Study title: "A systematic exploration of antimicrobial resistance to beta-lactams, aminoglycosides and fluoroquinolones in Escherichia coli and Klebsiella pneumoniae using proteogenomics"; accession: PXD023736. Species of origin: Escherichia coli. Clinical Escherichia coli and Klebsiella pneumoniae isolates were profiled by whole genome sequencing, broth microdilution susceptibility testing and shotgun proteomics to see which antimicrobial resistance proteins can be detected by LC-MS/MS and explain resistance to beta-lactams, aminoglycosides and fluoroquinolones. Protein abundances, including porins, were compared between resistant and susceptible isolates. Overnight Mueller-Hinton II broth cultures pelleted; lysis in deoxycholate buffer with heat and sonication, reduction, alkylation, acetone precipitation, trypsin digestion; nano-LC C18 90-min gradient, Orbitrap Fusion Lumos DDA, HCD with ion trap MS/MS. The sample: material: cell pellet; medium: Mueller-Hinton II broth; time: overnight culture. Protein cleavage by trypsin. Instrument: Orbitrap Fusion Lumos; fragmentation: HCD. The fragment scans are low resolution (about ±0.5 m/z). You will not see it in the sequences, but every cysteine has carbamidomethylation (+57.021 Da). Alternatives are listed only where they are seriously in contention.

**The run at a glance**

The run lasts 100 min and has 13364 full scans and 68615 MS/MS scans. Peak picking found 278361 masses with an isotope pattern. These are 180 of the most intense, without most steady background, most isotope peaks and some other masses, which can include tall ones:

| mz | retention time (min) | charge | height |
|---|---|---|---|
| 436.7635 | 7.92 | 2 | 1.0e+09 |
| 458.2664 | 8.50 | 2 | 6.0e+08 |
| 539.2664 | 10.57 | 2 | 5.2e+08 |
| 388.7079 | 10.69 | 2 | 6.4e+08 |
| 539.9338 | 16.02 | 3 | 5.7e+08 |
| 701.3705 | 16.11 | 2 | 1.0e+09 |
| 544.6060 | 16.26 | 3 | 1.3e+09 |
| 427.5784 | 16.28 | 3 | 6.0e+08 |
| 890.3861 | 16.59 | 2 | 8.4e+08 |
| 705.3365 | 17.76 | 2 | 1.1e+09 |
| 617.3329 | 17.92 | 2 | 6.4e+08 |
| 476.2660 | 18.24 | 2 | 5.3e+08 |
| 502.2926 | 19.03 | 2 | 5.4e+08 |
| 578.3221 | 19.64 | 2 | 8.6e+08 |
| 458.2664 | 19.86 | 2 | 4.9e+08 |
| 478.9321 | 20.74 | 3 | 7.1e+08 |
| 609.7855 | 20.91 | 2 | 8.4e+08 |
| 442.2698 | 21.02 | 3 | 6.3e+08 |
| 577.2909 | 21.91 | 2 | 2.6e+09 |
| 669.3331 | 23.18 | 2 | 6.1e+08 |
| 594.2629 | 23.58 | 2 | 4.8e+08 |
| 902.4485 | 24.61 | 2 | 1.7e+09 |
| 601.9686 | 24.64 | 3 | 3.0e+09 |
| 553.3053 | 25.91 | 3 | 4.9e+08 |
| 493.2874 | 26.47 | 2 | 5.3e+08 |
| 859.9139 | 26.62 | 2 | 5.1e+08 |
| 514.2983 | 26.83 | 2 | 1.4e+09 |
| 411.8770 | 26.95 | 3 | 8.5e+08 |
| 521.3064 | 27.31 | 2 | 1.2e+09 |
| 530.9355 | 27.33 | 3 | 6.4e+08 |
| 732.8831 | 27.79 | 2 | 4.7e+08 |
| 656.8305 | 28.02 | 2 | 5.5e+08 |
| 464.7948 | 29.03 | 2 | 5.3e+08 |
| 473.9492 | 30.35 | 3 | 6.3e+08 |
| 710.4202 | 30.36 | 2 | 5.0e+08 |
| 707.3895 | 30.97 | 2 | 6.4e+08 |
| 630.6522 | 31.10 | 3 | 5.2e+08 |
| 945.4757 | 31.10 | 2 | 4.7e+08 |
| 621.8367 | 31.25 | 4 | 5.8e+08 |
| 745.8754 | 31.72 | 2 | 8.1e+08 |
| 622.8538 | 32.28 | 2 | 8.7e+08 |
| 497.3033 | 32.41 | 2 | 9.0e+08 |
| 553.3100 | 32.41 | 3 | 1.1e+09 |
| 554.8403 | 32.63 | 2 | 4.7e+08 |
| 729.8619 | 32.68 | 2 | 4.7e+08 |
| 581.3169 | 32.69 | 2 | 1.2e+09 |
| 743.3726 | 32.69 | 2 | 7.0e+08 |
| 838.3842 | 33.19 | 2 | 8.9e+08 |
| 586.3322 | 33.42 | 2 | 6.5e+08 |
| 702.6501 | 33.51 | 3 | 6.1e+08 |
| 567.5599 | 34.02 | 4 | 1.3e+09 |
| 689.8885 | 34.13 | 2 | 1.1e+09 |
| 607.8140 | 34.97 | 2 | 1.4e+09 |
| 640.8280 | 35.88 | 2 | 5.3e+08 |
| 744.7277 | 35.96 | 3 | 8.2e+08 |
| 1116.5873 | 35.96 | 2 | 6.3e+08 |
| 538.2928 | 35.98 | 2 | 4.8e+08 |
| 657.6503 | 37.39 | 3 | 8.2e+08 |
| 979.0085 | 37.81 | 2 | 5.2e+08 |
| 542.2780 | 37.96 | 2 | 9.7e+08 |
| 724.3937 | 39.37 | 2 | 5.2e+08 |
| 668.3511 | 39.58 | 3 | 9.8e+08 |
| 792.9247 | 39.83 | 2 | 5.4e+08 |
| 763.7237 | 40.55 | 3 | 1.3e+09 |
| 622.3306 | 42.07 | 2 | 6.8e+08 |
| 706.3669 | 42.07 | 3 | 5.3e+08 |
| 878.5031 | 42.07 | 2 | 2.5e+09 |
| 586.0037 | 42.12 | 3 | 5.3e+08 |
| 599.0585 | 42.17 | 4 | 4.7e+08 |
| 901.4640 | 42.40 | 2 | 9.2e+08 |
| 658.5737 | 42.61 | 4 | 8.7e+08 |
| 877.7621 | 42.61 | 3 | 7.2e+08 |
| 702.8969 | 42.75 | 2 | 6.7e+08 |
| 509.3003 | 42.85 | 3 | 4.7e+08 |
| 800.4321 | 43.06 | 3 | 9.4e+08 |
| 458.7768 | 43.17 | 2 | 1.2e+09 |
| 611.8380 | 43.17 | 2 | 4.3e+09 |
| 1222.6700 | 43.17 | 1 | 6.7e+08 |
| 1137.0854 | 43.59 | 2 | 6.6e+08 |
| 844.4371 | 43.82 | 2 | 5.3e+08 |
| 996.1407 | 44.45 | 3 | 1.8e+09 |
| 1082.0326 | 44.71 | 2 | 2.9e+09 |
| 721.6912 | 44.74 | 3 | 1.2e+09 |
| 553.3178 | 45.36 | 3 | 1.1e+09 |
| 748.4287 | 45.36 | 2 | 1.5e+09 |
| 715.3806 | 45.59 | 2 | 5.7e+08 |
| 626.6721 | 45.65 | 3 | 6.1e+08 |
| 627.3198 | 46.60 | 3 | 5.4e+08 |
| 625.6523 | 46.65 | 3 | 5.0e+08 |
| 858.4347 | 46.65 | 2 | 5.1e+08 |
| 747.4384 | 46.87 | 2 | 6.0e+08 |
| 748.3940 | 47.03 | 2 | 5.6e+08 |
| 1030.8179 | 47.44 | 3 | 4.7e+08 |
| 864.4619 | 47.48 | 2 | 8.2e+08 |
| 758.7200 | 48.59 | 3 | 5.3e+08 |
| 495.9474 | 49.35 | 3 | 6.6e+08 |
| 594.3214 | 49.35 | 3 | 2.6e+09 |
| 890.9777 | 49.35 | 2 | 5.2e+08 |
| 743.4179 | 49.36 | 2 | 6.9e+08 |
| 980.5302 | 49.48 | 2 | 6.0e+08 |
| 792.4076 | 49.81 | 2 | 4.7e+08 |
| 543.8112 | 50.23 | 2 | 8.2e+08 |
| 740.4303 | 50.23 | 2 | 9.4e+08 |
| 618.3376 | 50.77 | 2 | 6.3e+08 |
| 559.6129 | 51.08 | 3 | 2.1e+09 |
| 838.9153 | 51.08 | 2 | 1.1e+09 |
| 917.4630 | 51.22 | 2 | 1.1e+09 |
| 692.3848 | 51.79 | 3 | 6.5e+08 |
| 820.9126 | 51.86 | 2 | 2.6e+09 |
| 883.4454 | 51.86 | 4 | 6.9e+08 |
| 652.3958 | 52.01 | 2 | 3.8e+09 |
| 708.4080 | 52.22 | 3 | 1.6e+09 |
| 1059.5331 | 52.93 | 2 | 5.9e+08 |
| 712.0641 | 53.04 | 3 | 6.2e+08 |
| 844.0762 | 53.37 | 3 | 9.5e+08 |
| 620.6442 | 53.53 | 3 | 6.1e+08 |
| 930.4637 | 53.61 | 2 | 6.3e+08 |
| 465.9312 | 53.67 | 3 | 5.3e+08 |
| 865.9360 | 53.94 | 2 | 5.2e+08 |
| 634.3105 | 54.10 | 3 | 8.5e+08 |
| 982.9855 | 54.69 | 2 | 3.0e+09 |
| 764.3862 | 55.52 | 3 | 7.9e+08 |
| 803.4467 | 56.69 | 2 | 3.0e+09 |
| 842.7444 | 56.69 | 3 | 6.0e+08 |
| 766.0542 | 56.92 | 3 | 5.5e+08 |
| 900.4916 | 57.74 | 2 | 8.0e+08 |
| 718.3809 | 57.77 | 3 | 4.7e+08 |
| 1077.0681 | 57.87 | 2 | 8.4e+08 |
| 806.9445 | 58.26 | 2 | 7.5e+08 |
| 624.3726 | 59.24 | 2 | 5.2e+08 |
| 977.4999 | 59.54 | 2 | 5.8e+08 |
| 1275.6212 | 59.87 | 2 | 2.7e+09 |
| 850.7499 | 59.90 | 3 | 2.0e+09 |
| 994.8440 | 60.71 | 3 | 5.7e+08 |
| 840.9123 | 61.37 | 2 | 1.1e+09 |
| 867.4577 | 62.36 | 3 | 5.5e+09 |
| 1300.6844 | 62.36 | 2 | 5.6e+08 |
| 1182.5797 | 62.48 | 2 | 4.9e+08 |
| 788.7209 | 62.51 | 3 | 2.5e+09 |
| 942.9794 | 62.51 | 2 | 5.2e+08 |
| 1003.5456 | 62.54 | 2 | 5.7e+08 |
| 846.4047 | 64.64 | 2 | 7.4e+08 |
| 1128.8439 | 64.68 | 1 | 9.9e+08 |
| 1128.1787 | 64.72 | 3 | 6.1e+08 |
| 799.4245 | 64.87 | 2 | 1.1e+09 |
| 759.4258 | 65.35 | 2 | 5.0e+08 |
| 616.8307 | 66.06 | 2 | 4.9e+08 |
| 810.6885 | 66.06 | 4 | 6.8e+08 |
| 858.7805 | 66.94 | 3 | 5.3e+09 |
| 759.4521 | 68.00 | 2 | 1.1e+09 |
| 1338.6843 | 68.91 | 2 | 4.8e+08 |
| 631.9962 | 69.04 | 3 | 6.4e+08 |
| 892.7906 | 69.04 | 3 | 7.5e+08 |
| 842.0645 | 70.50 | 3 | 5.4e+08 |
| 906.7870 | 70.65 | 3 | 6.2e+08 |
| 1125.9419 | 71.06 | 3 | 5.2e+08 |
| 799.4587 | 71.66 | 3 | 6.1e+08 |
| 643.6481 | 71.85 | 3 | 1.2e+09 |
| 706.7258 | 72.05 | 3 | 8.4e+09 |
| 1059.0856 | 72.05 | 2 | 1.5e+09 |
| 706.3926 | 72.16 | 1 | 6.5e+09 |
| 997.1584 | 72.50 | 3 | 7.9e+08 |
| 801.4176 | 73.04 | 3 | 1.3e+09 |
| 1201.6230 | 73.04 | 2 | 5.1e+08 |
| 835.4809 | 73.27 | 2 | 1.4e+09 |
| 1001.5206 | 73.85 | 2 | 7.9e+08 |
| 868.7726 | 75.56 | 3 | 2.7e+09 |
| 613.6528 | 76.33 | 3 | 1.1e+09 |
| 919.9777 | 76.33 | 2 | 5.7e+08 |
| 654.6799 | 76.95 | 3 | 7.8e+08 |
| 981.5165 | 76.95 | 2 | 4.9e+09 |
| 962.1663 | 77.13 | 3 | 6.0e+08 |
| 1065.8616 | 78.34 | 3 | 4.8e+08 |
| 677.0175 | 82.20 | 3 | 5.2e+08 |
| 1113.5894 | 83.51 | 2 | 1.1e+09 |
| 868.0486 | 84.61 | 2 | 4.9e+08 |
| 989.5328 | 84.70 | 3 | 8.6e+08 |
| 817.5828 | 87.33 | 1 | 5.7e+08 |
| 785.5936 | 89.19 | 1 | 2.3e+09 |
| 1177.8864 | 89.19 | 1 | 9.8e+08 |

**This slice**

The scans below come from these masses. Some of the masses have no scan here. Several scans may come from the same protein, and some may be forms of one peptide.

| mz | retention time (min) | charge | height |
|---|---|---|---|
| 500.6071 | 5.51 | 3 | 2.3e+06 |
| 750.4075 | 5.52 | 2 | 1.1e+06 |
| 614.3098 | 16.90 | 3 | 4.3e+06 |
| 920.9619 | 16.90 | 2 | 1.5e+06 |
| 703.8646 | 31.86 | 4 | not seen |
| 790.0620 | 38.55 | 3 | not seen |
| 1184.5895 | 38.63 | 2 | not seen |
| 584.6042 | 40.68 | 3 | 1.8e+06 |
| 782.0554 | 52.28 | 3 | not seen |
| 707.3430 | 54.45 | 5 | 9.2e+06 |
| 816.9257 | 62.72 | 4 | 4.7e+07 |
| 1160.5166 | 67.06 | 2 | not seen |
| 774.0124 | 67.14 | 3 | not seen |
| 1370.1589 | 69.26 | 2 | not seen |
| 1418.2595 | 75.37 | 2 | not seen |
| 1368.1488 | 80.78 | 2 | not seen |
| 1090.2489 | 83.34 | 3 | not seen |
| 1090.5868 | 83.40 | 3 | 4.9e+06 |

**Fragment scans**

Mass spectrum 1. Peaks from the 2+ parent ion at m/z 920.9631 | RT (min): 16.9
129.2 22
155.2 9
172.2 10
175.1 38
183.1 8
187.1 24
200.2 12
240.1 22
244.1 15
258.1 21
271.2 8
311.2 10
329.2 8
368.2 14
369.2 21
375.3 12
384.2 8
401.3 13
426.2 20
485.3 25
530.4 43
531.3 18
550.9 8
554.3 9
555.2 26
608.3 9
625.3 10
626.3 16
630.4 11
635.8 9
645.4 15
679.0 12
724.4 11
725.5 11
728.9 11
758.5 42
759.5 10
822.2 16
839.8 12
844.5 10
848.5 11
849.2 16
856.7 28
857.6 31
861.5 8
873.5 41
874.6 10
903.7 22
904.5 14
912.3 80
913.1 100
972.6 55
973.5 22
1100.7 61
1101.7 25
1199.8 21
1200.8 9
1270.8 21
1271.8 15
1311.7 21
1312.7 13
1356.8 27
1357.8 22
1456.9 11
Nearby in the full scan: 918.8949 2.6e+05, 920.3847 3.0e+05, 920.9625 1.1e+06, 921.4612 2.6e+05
Proposed sequence: EQARPAAQQSEDELLR
Confidence in the match: near certain
Protein: Uncharacterized GST-like protein YibF (yibF, P0ACA1)
Fragment assignments:
y1+ 175.1
b2-H2O+ 240.1
b2+ 258.1
y2-NH3+ 271.2
b3-H2O+ 311.2
b3+ 329.2
y3-NH3+ 384.2
y3+ 401.3
b4+ 485.3
y4+ 530.4
y4+ 13C 531.3
a5+ 554.3
a6+ 625.3
y11++ 630.4
y5+ 645.4
y12++ 679.0
b7+ 724.4
y15++ 856.7
y7+ 861.5
precursor-H2O++ 912.3
b12+ 1311.7
b12+ 13C 1312.7
y12+ 1356.8
y12+ 13C 1357.8

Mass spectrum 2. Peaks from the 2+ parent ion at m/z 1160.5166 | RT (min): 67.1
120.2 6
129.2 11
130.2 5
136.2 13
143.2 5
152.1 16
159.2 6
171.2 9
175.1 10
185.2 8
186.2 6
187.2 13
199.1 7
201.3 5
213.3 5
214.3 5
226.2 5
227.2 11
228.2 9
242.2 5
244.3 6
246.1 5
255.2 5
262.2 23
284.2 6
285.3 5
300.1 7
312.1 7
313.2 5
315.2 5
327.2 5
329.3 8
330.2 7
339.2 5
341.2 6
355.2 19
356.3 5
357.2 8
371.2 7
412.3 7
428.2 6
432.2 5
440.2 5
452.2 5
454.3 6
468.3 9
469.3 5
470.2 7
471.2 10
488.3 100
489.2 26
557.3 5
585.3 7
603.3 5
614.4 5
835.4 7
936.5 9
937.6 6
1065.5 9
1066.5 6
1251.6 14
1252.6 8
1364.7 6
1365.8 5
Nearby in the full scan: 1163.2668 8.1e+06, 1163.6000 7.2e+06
Proposed sequence: GLGEMNPEQLWETTMDPESR
Confidence in the match: near certain
Protein: DNA gyrase subunit B (gyrB, P0AES7)
Fragment assignments:
a2+ 143.2
imm. W 159.2
b2+ 171.2
y1+ 175.1
b3+ 228.2
y2-H2O+ 244.3
y2+ 262.2
a4+ 329.3
b4-H2O+ 339.2
b4+ 357.2
y4-NH3+ or b5-NH3+ 471.2
y4+ or b5+ 488.3
b6-NH3+ 585.3
y5+ 603.3
y7+ 835.4
y8+ 936.5
y8+ 13C 937.6
y9+ 1065.5
y9+ 13C 1066.5
y10+ 1251.6
y10+ 13C 1252.6
y11+ 1364.7
y11+ 13C 1365.8

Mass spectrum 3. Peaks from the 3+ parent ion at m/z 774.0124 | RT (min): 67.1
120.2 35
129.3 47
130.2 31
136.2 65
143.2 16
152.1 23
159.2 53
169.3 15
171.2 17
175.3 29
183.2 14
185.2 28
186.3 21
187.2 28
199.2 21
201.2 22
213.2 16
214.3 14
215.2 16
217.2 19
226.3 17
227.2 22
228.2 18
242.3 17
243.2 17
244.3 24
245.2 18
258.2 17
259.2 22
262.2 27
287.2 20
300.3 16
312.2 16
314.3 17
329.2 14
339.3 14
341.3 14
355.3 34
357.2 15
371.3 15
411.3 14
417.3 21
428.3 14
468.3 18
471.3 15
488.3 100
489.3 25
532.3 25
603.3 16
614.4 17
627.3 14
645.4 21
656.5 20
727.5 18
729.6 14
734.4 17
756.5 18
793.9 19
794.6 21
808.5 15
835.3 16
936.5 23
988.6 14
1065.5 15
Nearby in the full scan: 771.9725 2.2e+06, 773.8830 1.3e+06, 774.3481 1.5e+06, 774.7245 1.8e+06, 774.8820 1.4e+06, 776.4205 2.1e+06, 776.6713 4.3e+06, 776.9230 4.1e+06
Same neutral mass as scan 2, at another charge and at about the same time. Recurring here: that scan's b2+, b4+, y1+, y2+, y5+, y7+, y8+ and y9+.
Proposed sequence: GLGEMNPEQLWETTMDPESR
Confidence in the match: near certain
Protein: DNA gyrase subunit B (gyrB, P0AES7)
Fragment assignments:
a2+ 143.2
imm. W 159.2
b2+ 171.2
y1+ 175.3
y2+ 262.2
a4+ 329.2
b4+ 357.2
y4+ or b5+ 488.3
y5+ 603.3
y6+ or b13-H2O++ 734.4
b14++ 793.9
y7+ 835.3
y8+ 936.5
y9+ 1065.5

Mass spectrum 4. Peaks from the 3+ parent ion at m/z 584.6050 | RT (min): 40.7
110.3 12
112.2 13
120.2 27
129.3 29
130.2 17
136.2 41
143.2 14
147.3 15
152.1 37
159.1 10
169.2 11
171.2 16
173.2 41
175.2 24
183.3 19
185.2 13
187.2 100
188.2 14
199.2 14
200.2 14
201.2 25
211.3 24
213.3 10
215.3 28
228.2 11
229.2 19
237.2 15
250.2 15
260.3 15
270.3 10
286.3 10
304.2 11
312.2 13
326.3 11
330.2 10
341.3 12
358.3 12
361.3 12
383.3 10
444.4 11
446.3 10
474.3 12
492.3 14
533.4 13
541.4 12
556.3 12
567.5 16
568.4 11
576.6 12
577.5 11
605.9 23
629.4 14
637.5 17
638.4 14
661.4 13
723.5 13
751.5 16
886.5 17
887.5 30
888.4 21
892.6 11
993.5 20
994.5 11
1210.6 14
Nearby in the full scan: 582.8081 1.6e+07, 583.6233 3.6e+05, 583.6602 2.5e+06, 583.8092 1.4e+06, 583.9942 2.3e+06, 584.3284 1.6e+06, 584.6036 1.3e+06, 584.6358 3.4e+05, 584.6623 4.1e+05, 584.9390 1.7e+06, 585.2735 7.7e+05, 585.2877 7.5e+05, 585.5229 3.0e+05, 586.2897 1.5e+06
Proposed sequence: TILDVGCGSGYHMWR
Confidence in the match: near certain
Protein: tRNA U34 carboxymethyltransferase (cmoB, Q8XCH5)
Fragment assignments:
imm. H 110.3
imm. Y 136.2
imm. W 159.1
y1+ 175.2
a2+ 187.2
b2+ 215.3
y2+ 361.3
y3-H2O+ 474.3
y3+ 492.3
y10++ 605.9
y4+ 629.4
y8+ 993.5
y8+ 13C 994.5
y10+ 1210.6

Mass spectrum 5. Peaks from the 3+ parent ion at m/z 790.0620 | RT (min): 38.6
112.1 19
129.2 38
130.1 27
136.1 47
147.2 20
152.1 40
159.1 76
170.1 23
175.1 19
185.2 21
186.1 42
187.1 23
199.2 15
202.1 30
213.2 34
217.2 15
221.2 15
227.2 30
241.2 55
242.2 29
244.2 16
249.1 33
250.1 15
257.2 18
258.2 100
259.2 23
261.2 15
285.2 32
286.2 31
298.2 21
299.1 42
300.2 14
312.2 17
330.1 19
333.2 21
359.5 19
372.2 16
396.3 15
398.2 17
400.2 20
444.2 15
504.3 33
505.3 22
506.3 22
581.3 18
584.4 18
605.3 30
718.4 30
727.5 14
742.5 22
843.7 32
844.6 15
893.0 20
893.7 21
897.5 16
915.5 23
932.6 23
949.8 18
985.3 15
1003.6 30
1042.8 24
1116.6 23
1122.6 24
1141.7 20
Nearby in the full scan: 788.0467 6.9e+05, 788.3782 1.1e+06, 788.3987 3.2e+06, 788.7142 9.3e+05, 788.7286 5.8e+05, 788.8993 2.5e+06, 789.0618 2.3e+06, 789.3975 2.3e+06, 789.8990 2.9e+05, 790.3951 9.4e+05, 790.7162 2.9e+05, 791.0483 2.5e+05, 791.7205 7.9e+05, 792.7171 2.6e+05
Proposed sequence: WVNALVSELNDKEQHGSQWK
Confidence in the match: very likely
Protein: DNA gyrase subunit B (gyrB, P0AES7)
Fragment assignments:
y1-H2O+ 129.2
y1+ 147.2
imm. W 159.1
a2+ 258.2
y2+ 333.2
a3+ 372.2
b3+ 400.2
y3-NH3+ 444.2
b5+ 584.4
y5+ 605.3
y6+ 742.5
y14++ 843.7
y15++ 893.0
y16++ 949.8
y17++ 985.3

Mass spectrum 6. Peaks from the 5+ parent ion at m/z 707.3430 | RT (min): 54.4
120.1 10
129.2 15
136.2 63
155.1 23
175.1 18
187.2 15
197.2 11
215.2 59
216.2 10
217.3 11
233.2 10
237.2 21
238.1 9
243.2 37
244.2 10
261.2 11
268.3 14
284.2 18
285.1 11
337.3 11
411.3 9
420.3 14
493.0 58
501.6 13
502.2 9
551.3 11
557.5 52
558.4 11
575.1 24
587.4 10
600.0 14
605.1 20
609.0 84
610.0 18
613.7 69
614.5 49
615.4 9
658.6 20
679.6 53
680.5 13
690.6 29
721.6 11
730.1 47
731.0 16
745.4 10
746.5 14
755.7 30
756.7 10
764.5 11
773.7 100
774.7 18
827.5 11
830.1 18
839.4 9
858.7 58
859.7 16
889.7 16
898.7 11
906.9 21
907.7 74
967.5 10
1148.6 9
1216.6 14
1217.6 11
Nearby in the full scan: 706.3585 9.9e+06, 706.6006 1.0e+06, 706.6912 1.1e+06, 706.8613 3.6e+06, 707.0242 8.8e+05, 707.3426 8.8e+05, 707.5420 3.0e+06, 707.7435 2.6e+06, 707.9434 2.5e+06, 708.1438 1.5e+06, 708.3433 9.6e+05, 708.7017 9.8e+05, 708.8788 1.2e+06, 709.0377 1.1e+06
Proposed sequence: EIYPN(+0.98)GTETHTYVDVPGLSTMLEGASRPGHFR
Confidence in the match: long shot
Protein: Pantothenate synthetase (panC, P31663), if the peptide is right
Fragment assignments:
imm. F 120.1
imm. Y 136.2
y1+ 175.1
a2+ 215.2
b2+ 243.2
y9++ 493.0
y10++ 557.5
y12++ 679.6
y13++ 730.1
y14++ 773.7
y15++ 830.1
y7-NH3+ 839.4
y16++ 858.7
y17++ 906.9
y9-NH3+ 967.5

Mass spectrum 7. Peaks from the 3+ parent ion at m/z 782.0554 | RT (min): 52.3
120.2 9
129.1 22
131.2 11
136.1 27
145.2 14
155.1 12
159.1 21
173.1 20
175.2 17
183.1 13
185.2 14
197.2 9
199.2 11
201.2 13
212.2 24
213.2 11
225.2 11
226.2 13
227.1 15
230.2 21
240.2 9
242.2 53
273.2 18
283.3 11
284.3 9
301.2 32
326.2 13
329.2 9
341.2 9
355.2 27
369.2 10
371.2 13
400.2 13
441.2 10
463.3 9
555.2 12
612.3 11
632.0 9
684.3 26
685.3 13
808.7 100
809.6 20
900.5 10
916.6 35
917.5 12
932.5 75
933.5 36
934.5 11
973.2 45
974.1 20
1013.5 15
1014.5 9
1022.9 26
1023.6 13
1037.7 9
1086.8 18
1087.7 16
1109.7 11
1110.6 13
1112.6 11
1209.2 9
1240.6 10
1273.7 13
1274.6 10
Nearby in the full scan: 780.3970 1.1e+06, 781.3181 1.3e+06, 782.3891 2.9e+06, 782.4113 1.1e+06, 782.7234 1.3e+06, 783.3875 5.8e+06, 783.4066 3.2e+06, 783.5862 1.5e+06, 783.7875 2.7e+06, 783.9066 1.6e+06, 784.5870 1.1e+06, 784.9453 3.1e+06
Proposed sequence: ATGAVITDWRPEDPAFWQQR
Confidence in the match: very likely
Protein: Nitrate/nitrite antiporter NarK (narK, P10903)
Fragment assignments:
imm. F 120.2
a2+ 145.2
b2-H2O+ 155.1
imm. W 159.1
b2+ 173.1
y1+ 175.2
b3-H2O+ 212.2
b3+ 230.2
a4+ 273.2
b4+ 301.2
b5+ 400.2
y12++ 808.7
y14++ 916.6
y7+ 932.5
y7+ 13C 933.5
y15++ 973.2
y16++ 1022.9
y18++ 1086.8
y10+ 1273.7
y10+ 13C 1274.6

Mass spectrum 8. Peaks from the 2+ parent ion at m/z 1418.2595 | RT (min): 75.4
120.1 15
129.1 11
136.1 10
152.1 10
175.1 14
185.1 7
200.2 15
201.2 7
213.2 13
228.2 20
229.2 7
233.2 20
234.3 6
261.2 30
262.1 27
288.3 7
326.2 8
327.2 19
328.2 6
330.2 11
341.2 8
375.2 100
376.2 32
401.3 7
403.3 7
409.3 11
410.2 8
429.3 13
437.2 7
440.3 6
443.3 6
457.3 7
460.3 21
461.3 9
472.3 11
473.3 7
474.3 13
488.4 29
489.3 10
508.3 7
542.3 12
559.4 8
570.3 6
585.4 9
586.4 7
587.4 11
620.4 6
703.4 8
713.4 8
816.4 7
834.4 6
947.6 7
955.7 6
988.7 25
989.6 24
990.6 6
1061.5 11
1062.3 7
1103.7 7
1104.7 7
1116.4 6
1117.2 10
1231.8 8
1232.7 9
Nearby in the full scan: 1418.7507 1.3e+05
Proposed sequence: LFNLVQPDIACFGEKDFQQLALIR
Confidence in the match: very likely
Protein: Pantothenate synthetase (panC, P31663)
Fragment assignments:
imm. F 120.1
y1+ 175.1
a2+ 233.2
b2+ 261.2
y2+ 288.3
b3+ 375.2
b3+ 13C 376.2
y3+ 401.3
a4+ 460.3
y4+ 472.3
b4+ 488.4
b4+ 13C 489.3
a5+ 559.4
b5-NH3+ 570.3
y5+ 585.4
b5+ 587.4
y6+ 713.4
y8+ 988.7
y18++ 1061.5
y9+ 1103.7
y10+ 1231.8

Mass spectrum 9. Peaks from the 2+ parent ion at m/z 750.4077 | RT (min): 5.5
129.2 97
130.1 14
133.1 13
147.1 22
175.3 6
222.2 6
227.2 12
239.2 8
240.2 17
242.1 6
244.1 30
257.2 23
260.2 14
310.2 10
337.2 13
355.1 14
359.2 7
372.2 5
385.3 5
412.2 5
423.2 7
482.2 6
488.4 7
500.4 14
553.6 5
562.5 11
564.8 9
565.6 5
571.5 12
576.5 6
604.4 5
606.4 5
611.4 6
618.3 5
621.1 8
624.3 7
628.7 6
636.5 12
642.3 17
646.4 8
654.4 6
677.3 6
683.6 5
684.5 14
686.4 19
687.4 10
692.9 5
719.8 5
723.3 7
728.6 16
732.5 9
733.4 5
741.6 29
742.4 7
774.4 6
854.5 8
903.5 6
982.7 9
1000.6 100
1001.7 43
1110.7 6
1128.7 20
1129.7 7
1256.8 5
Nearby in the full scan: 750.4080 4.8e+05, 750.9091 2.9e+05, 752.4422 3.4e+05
Proposed sequence: DQKKPEQGTEVLK
Confidence in the match: near certain
Protein: Phosphate-binding protein PstS (pstS, P0AG82)
Fragment assignments:
y1-H2O+ 129.2
y1+ 147.1
b2-NH3+ 227.2
b2+ 244.1
y2+ 260.2
y3+ 359.2
b3+ 372.2
b4-H2O+ 482.2
y4+ 488.4
b4+ 500.4
y10++ 564.8
b10++ or y5-H2O+ 571.5
b11++ 621.1
y6+ 646.4
y12++ 692.9
precursor-H2O++ 741.6
y7+ 774.4
b7+ 854.5
y8+ 903.5
y9+ 1000.6
y9+ 13C 1001.7
y10-H2O+ 1110.7
y10+ 1128.7
y10+ 13C 1129.7
y11+ 1256.8

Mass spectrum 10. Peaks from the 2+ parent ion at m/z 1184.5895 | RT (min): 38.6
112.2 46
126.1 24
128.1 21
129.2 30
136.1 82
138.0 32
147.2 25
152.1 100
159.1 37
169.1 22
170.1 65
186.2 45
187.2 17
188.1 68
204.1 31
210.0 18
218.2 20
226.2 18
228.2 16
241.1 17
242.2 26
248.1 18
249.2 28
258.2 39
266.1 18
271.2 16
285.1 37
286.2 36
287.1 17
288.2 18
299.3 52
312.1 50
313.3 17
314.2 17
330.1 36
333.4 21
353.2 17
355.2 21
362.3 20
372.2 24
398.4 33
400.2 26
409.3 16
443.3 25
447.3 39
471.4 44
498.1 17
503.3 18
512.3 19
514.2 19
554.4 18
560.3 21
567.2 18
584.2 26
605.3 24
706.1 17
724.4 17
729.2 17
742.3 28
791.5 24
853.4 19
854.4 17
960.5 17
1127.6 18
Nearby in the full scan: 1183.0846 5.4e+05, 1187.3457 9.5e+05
The same neutral mass as scan 5, in a different charge state and at about the same time. Recurring here: scan 5's b3+, b5+, y1+, y2+, y5+ and y6+.
Proposed sequence: WVNALVSELNDKEQHGSQWK
Confidence in the match: very likely
Protein: DNA gyrase subunit B (gyrB, P0AES7)
Fragment assignments:
y1-H2O+ 129.2
y1+ 147.2
a2+ 258.2
y2+ 333.4
a3+ 372.2
b3+ 400.2
a4+ or y3-H2O+ 443.3
b4+ 471.4
b5-NH3+ 567.2
b5+ 584.2
y5+ 605.3
y6-H2O+ 724.4
y6+ 742.3
y7-NH3+ 853.4
y9+ 1127.6

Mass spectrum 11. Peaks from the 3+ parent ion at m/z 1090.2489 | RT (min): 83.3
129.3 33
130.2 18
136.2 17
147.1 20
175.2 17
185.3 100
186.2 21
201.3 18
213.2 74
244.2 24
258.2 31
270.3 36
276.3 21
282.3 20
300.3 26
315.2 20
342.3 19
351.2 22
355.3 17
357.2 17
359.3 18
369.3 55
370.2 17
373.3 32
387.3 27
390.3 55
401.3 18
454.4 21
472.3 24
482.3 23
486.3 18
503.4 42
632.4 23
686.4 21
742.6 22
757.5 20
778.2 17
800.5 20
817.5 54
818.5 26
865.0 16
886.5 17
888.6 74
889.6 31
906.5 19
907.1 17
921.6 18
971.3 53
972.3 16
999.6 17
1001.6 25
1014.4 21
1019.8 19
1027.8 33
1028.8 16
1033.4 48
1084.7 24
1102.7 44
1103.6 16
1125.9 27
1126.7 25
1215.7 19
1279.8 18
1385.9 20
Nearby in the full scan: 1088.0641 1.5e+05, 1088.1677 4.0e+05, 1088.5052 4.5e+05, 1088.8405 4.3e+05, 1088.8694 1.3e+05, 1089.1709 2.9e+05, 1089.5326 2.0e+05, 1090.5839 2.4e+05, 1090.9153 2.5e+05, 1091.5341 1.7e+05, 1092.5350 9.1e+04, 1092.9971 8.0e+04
Proposed sequence: VLSSIADKLQAGERDLDEIITIAGQELNEK
Confidence in the match: near certain
Protein: Pantothenate synthetase (panC, P31663)
Fragment assignments:
y1-H2O+ 129.3
y1+ 147.1
a2+ 185.3
b2+ 213.2
y2-H2O+ 258.2
y2+ 276.3
b3-H2O+ 282.3
b3+ 300.3
a4+ 359.3
b4-H2O+ 369.3
b4-H2O+ 13C 370.2
y3-NH3+ 373.3
b4+ 387.3
y3+ 390.3
b5-H2O+ 482.3
y4+ 503.4
y5+ 632.4
b7+ 686.4
y7-NH3+ 800.5
y7+ 817.5
y7+ 13C 818.5
y8+ 888.6
y8+ 13C 889.6
b17++ 906.5
b18++ 971.3
y9+ 1001.6
b19++ 1027.8
y10+ 1102.7
y10+ 13C 1103.6
b21-H2O++ 1125.9
y11+ 1215.7

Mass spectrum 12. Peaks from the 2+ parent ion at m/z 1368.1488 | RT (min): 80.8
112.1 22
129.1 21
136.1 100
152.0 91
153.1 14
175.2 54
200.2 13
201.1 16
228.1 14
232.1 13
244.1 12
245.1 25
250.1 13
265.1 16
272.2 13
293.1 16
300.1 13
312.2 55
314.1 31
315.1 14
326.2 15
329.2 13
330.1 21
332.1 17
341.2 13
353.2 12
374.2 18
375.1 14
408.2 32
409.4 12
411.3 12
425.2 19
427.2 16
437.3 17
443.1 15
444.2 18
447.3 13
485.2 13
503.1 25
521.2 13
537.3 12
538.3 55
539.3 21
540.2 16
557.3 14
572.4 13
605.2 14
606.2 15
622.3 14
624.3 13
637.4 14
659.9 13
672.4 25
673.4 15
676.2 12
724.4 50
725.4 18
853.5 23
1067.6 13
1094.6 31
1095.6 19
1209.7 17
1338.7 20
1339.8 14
Proposed sequence: no peptide assigned

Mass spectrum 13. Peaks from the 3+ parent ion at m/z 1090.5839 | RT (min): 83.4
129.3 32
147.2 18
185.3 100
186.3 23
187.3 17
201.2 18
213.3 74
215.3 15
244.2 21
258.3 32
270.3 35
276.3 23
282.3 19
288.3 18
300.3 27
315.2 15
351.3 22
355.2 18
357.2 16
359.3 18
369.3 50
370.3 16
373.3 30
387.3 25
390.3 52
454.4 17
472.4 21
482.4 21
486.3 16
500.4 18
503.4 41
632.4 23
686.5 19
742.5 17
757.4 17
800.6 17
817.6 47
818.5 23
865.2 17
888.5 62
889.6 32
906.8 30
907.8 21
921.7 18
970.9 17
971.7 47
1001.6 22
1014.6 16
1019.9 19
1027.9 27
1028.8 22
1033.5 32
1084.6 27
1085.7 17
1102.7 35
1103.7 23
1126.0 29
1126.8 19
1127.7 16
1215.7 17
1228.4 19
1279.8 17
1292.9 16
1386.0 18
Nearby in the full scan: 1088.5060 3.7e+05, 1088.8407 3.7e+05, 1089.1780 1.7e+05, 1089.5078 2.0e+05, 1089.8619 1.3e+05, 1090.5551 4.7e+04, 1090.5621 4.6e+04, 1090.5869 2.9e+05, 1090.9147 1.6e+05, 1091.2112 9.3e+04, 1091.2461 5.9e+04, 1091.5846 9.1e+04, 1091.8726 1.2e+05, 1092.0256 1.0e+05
Proposed sequence: VLSSIADKLQAGERDLDEIITIAGQELNEK selected as M+1
Confidence in the match: likely
Close rivals: VLSSIADKLQ(+0.98)AGERDLDEIITIAGQELNEK [long shot]
Either deamidation, or the instrument picked a heavier isotope.
Protein: Pantothenate synthetase (panC, P31663)
Fragment assignments (top candidate):
y1-H2O+ 129.3
y1+ 147.2
a2+ 185.3
b2+ 213.3
y2-H2O+ 258.3
y2+ 276.3
b3-H2O+ 282.3
b3+ 300.3
b4-H2O+ 369.3
b4-H2O+ 13C 370.3
y3-NH3+ 373.3
b4+ 387.3
y3+ 390.3
b5-H2O+ 482.4
y4-NH3+ 486.3
b5+ 500.4
y4+ 503.4
y5+ 632.4
b7+ 686.5
y6-H2O+ 742.5
y7-NH3+ 800.6
y7+ 817.6
y7+ 13C 818.5
y8+ 888.5
y8+ 13C 889.6
b17++ 906.8
y9+ 1001.6
y28+++ 1019.9
b19++ 1027.9
y10+ 1102.7
y10+ 13C 1103.7
y11+ 1215.7
y22++ 1228.4

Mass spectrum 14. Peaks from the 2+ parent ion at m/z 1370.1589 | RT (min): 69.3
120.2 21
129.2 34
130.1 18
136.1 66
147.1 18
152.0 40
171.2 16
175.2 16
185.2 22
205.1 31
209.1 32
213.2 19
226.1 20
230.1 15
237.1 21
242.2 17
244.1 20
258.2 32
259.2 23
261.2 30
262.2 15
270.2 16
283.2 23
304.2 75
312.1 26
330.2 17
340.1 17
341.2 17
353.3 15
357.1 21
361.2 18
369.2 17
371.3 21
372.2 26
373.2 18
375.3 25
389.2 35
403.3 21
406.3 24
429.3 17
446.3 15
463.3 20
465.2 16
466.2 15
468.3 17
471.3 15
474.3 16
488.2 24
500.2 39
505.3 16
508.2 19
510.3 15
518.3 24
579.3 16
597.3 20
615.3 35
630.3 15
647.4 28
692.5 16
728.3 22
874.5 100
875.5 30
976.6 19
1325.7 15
Proposed sequence: GFVVLGFPCNQFLEQEPGSDEEIK
Confidence in the match: very likely
Protein: Thioredoxin/glutathione peroxidase BtuE (btuE, Q8X5V9)
Fragment assignments:
imm. F 120.2
y1-H2O+ 129.2
y1+ 147.1
b2+ 205.1
y2-H2O+ 242.2
b3+ 304.2
y3-H2O+ 371.3
y3-NH3+ 372.2
a4+ 375.3
y3+ 389.2
b4+ 403.3
y4+ 518.3
y5-H2O+ 615.3
a7+ 692.5
y8+ 874.5
y8+ 13C 875.5

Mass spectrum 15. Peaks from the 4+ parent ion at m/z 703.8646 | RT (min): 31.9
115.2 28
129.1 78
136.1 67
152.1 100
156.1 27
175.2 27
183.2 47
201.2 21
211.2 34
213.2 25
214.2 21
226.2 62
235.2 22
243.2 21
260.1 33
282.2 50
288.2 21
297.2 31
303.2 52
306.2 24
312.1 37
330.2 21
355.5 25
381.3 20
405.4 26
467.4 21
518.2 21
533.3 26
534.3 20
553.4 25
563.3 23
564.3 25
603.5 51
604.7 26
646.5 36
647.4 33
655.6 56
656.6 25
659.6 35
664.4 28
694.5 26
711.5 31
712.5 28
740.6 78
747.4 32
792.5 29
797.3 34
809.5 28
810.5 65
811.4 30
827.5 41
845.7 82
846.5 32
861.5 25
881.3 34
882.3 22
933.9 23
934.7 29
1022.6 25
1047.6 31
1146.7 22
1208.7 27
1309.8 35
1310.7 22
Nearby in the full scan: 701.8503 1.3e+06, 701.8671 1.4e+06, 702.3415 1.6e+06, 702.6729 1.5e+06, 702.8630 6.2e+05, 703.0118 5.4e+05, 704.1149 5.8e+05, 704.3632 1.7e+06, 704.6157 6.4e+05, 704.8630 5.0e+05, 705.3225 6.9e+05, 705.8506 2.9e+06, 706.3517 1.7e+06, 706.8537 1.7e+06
Proposed sequence: QIYEHGVPQAPLAVTGETEKTGTMVR
Confidence in the match: near certain
Protein: DNA gyrase subunit B (gyrB, P0AES7)
Fragment assignments:
imm. Y 136.1
y1+ 175.2
y5++ 282.2
y5+ 563.3
y16+++ 564.3
y12++ 655.6
y6+ 664.4
y14++ 740.6
y7+ 792.5
y15++ 797.3
b7-H2O+ 809.5
b7+ 827.5
y16++ 845.7
y17++ 881.3
y9+ 1022.6
y11+ 1208.7
y12+ 1309.8
y12+ 13C 1310.7

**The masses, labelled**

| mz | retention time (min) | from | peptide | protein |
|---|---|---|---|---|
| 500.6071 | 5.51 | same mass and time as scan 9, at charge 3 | DQKKPEQGTEVLK | pstS |
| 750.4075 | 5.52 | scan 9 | DQKKPEQGTEVLK | pstS |
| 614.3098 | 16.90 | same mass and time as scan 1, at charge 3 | EQARPAAQQSEDELLR | yibF |
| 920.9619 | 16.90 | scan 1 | EQARPAAQQSEDELLR | yibF |
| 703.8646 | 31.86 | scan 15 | QIYEHGVPQAPLAVTGETEKTGTMVR | gyrB |
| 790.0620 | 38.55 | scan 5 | WVNALVSELNDKEQHGSQWK | gyrB |
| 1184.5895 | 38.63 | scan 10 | WVNALVSELNDKEQHGSQWK | gyrB |
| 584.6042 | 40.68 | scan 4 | TILDVGCGSGYHMWR | cmoB |
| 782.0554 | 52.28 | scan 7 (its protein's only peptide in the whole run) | ATGAVITDWRPEDPAFWQQR | narK (rests on one peptide) |
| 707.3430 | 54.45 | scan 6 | EIYPN(+0.98)GTETHTYVDVPGLSTMLEGASRPGHFR (only a guess) | panC, if the peptide is right |
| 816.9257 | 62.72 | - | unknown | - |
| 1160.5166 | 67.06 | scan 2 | GLGEMNPEQLWETTMDPESR | gyrB |
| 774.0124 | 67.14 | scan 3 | GLGEMNPEQLWETTMDPESR | gyrB |
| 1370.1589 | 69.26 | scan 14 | GFVVLGFPCNQFLEQEPGSDEEIK | btuE |
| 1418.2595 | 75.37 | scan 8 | LFNLVQPDIACFGEKDFQQLALIR | panC |
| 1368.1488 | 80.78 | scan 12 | unknown | - |
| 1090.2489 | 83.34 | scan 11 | VLSSIADKLQAGERDLDEIITIAGQELNEK | panC |
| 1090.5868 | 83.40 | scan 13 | VLSSIADKLQAGERDLDEIITIAGQELNEK selected as M+1 (uncertain) | panC |

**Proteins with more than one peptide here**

- Scans 2, 3, 5, 10 and 15: 3 peptides of DNA gyrase subunit B (gyrB, P0AES7). These scans cover residues 143-168, 629-648 and 741-760 of its 804 residues.
- Scans 8, 11 and 13: 2 peptides of Pantothenate synthetase (panC, P31663). These scans cover residues 137-160 and 207-236 of its 283 residues. Scan 6 may belong here too.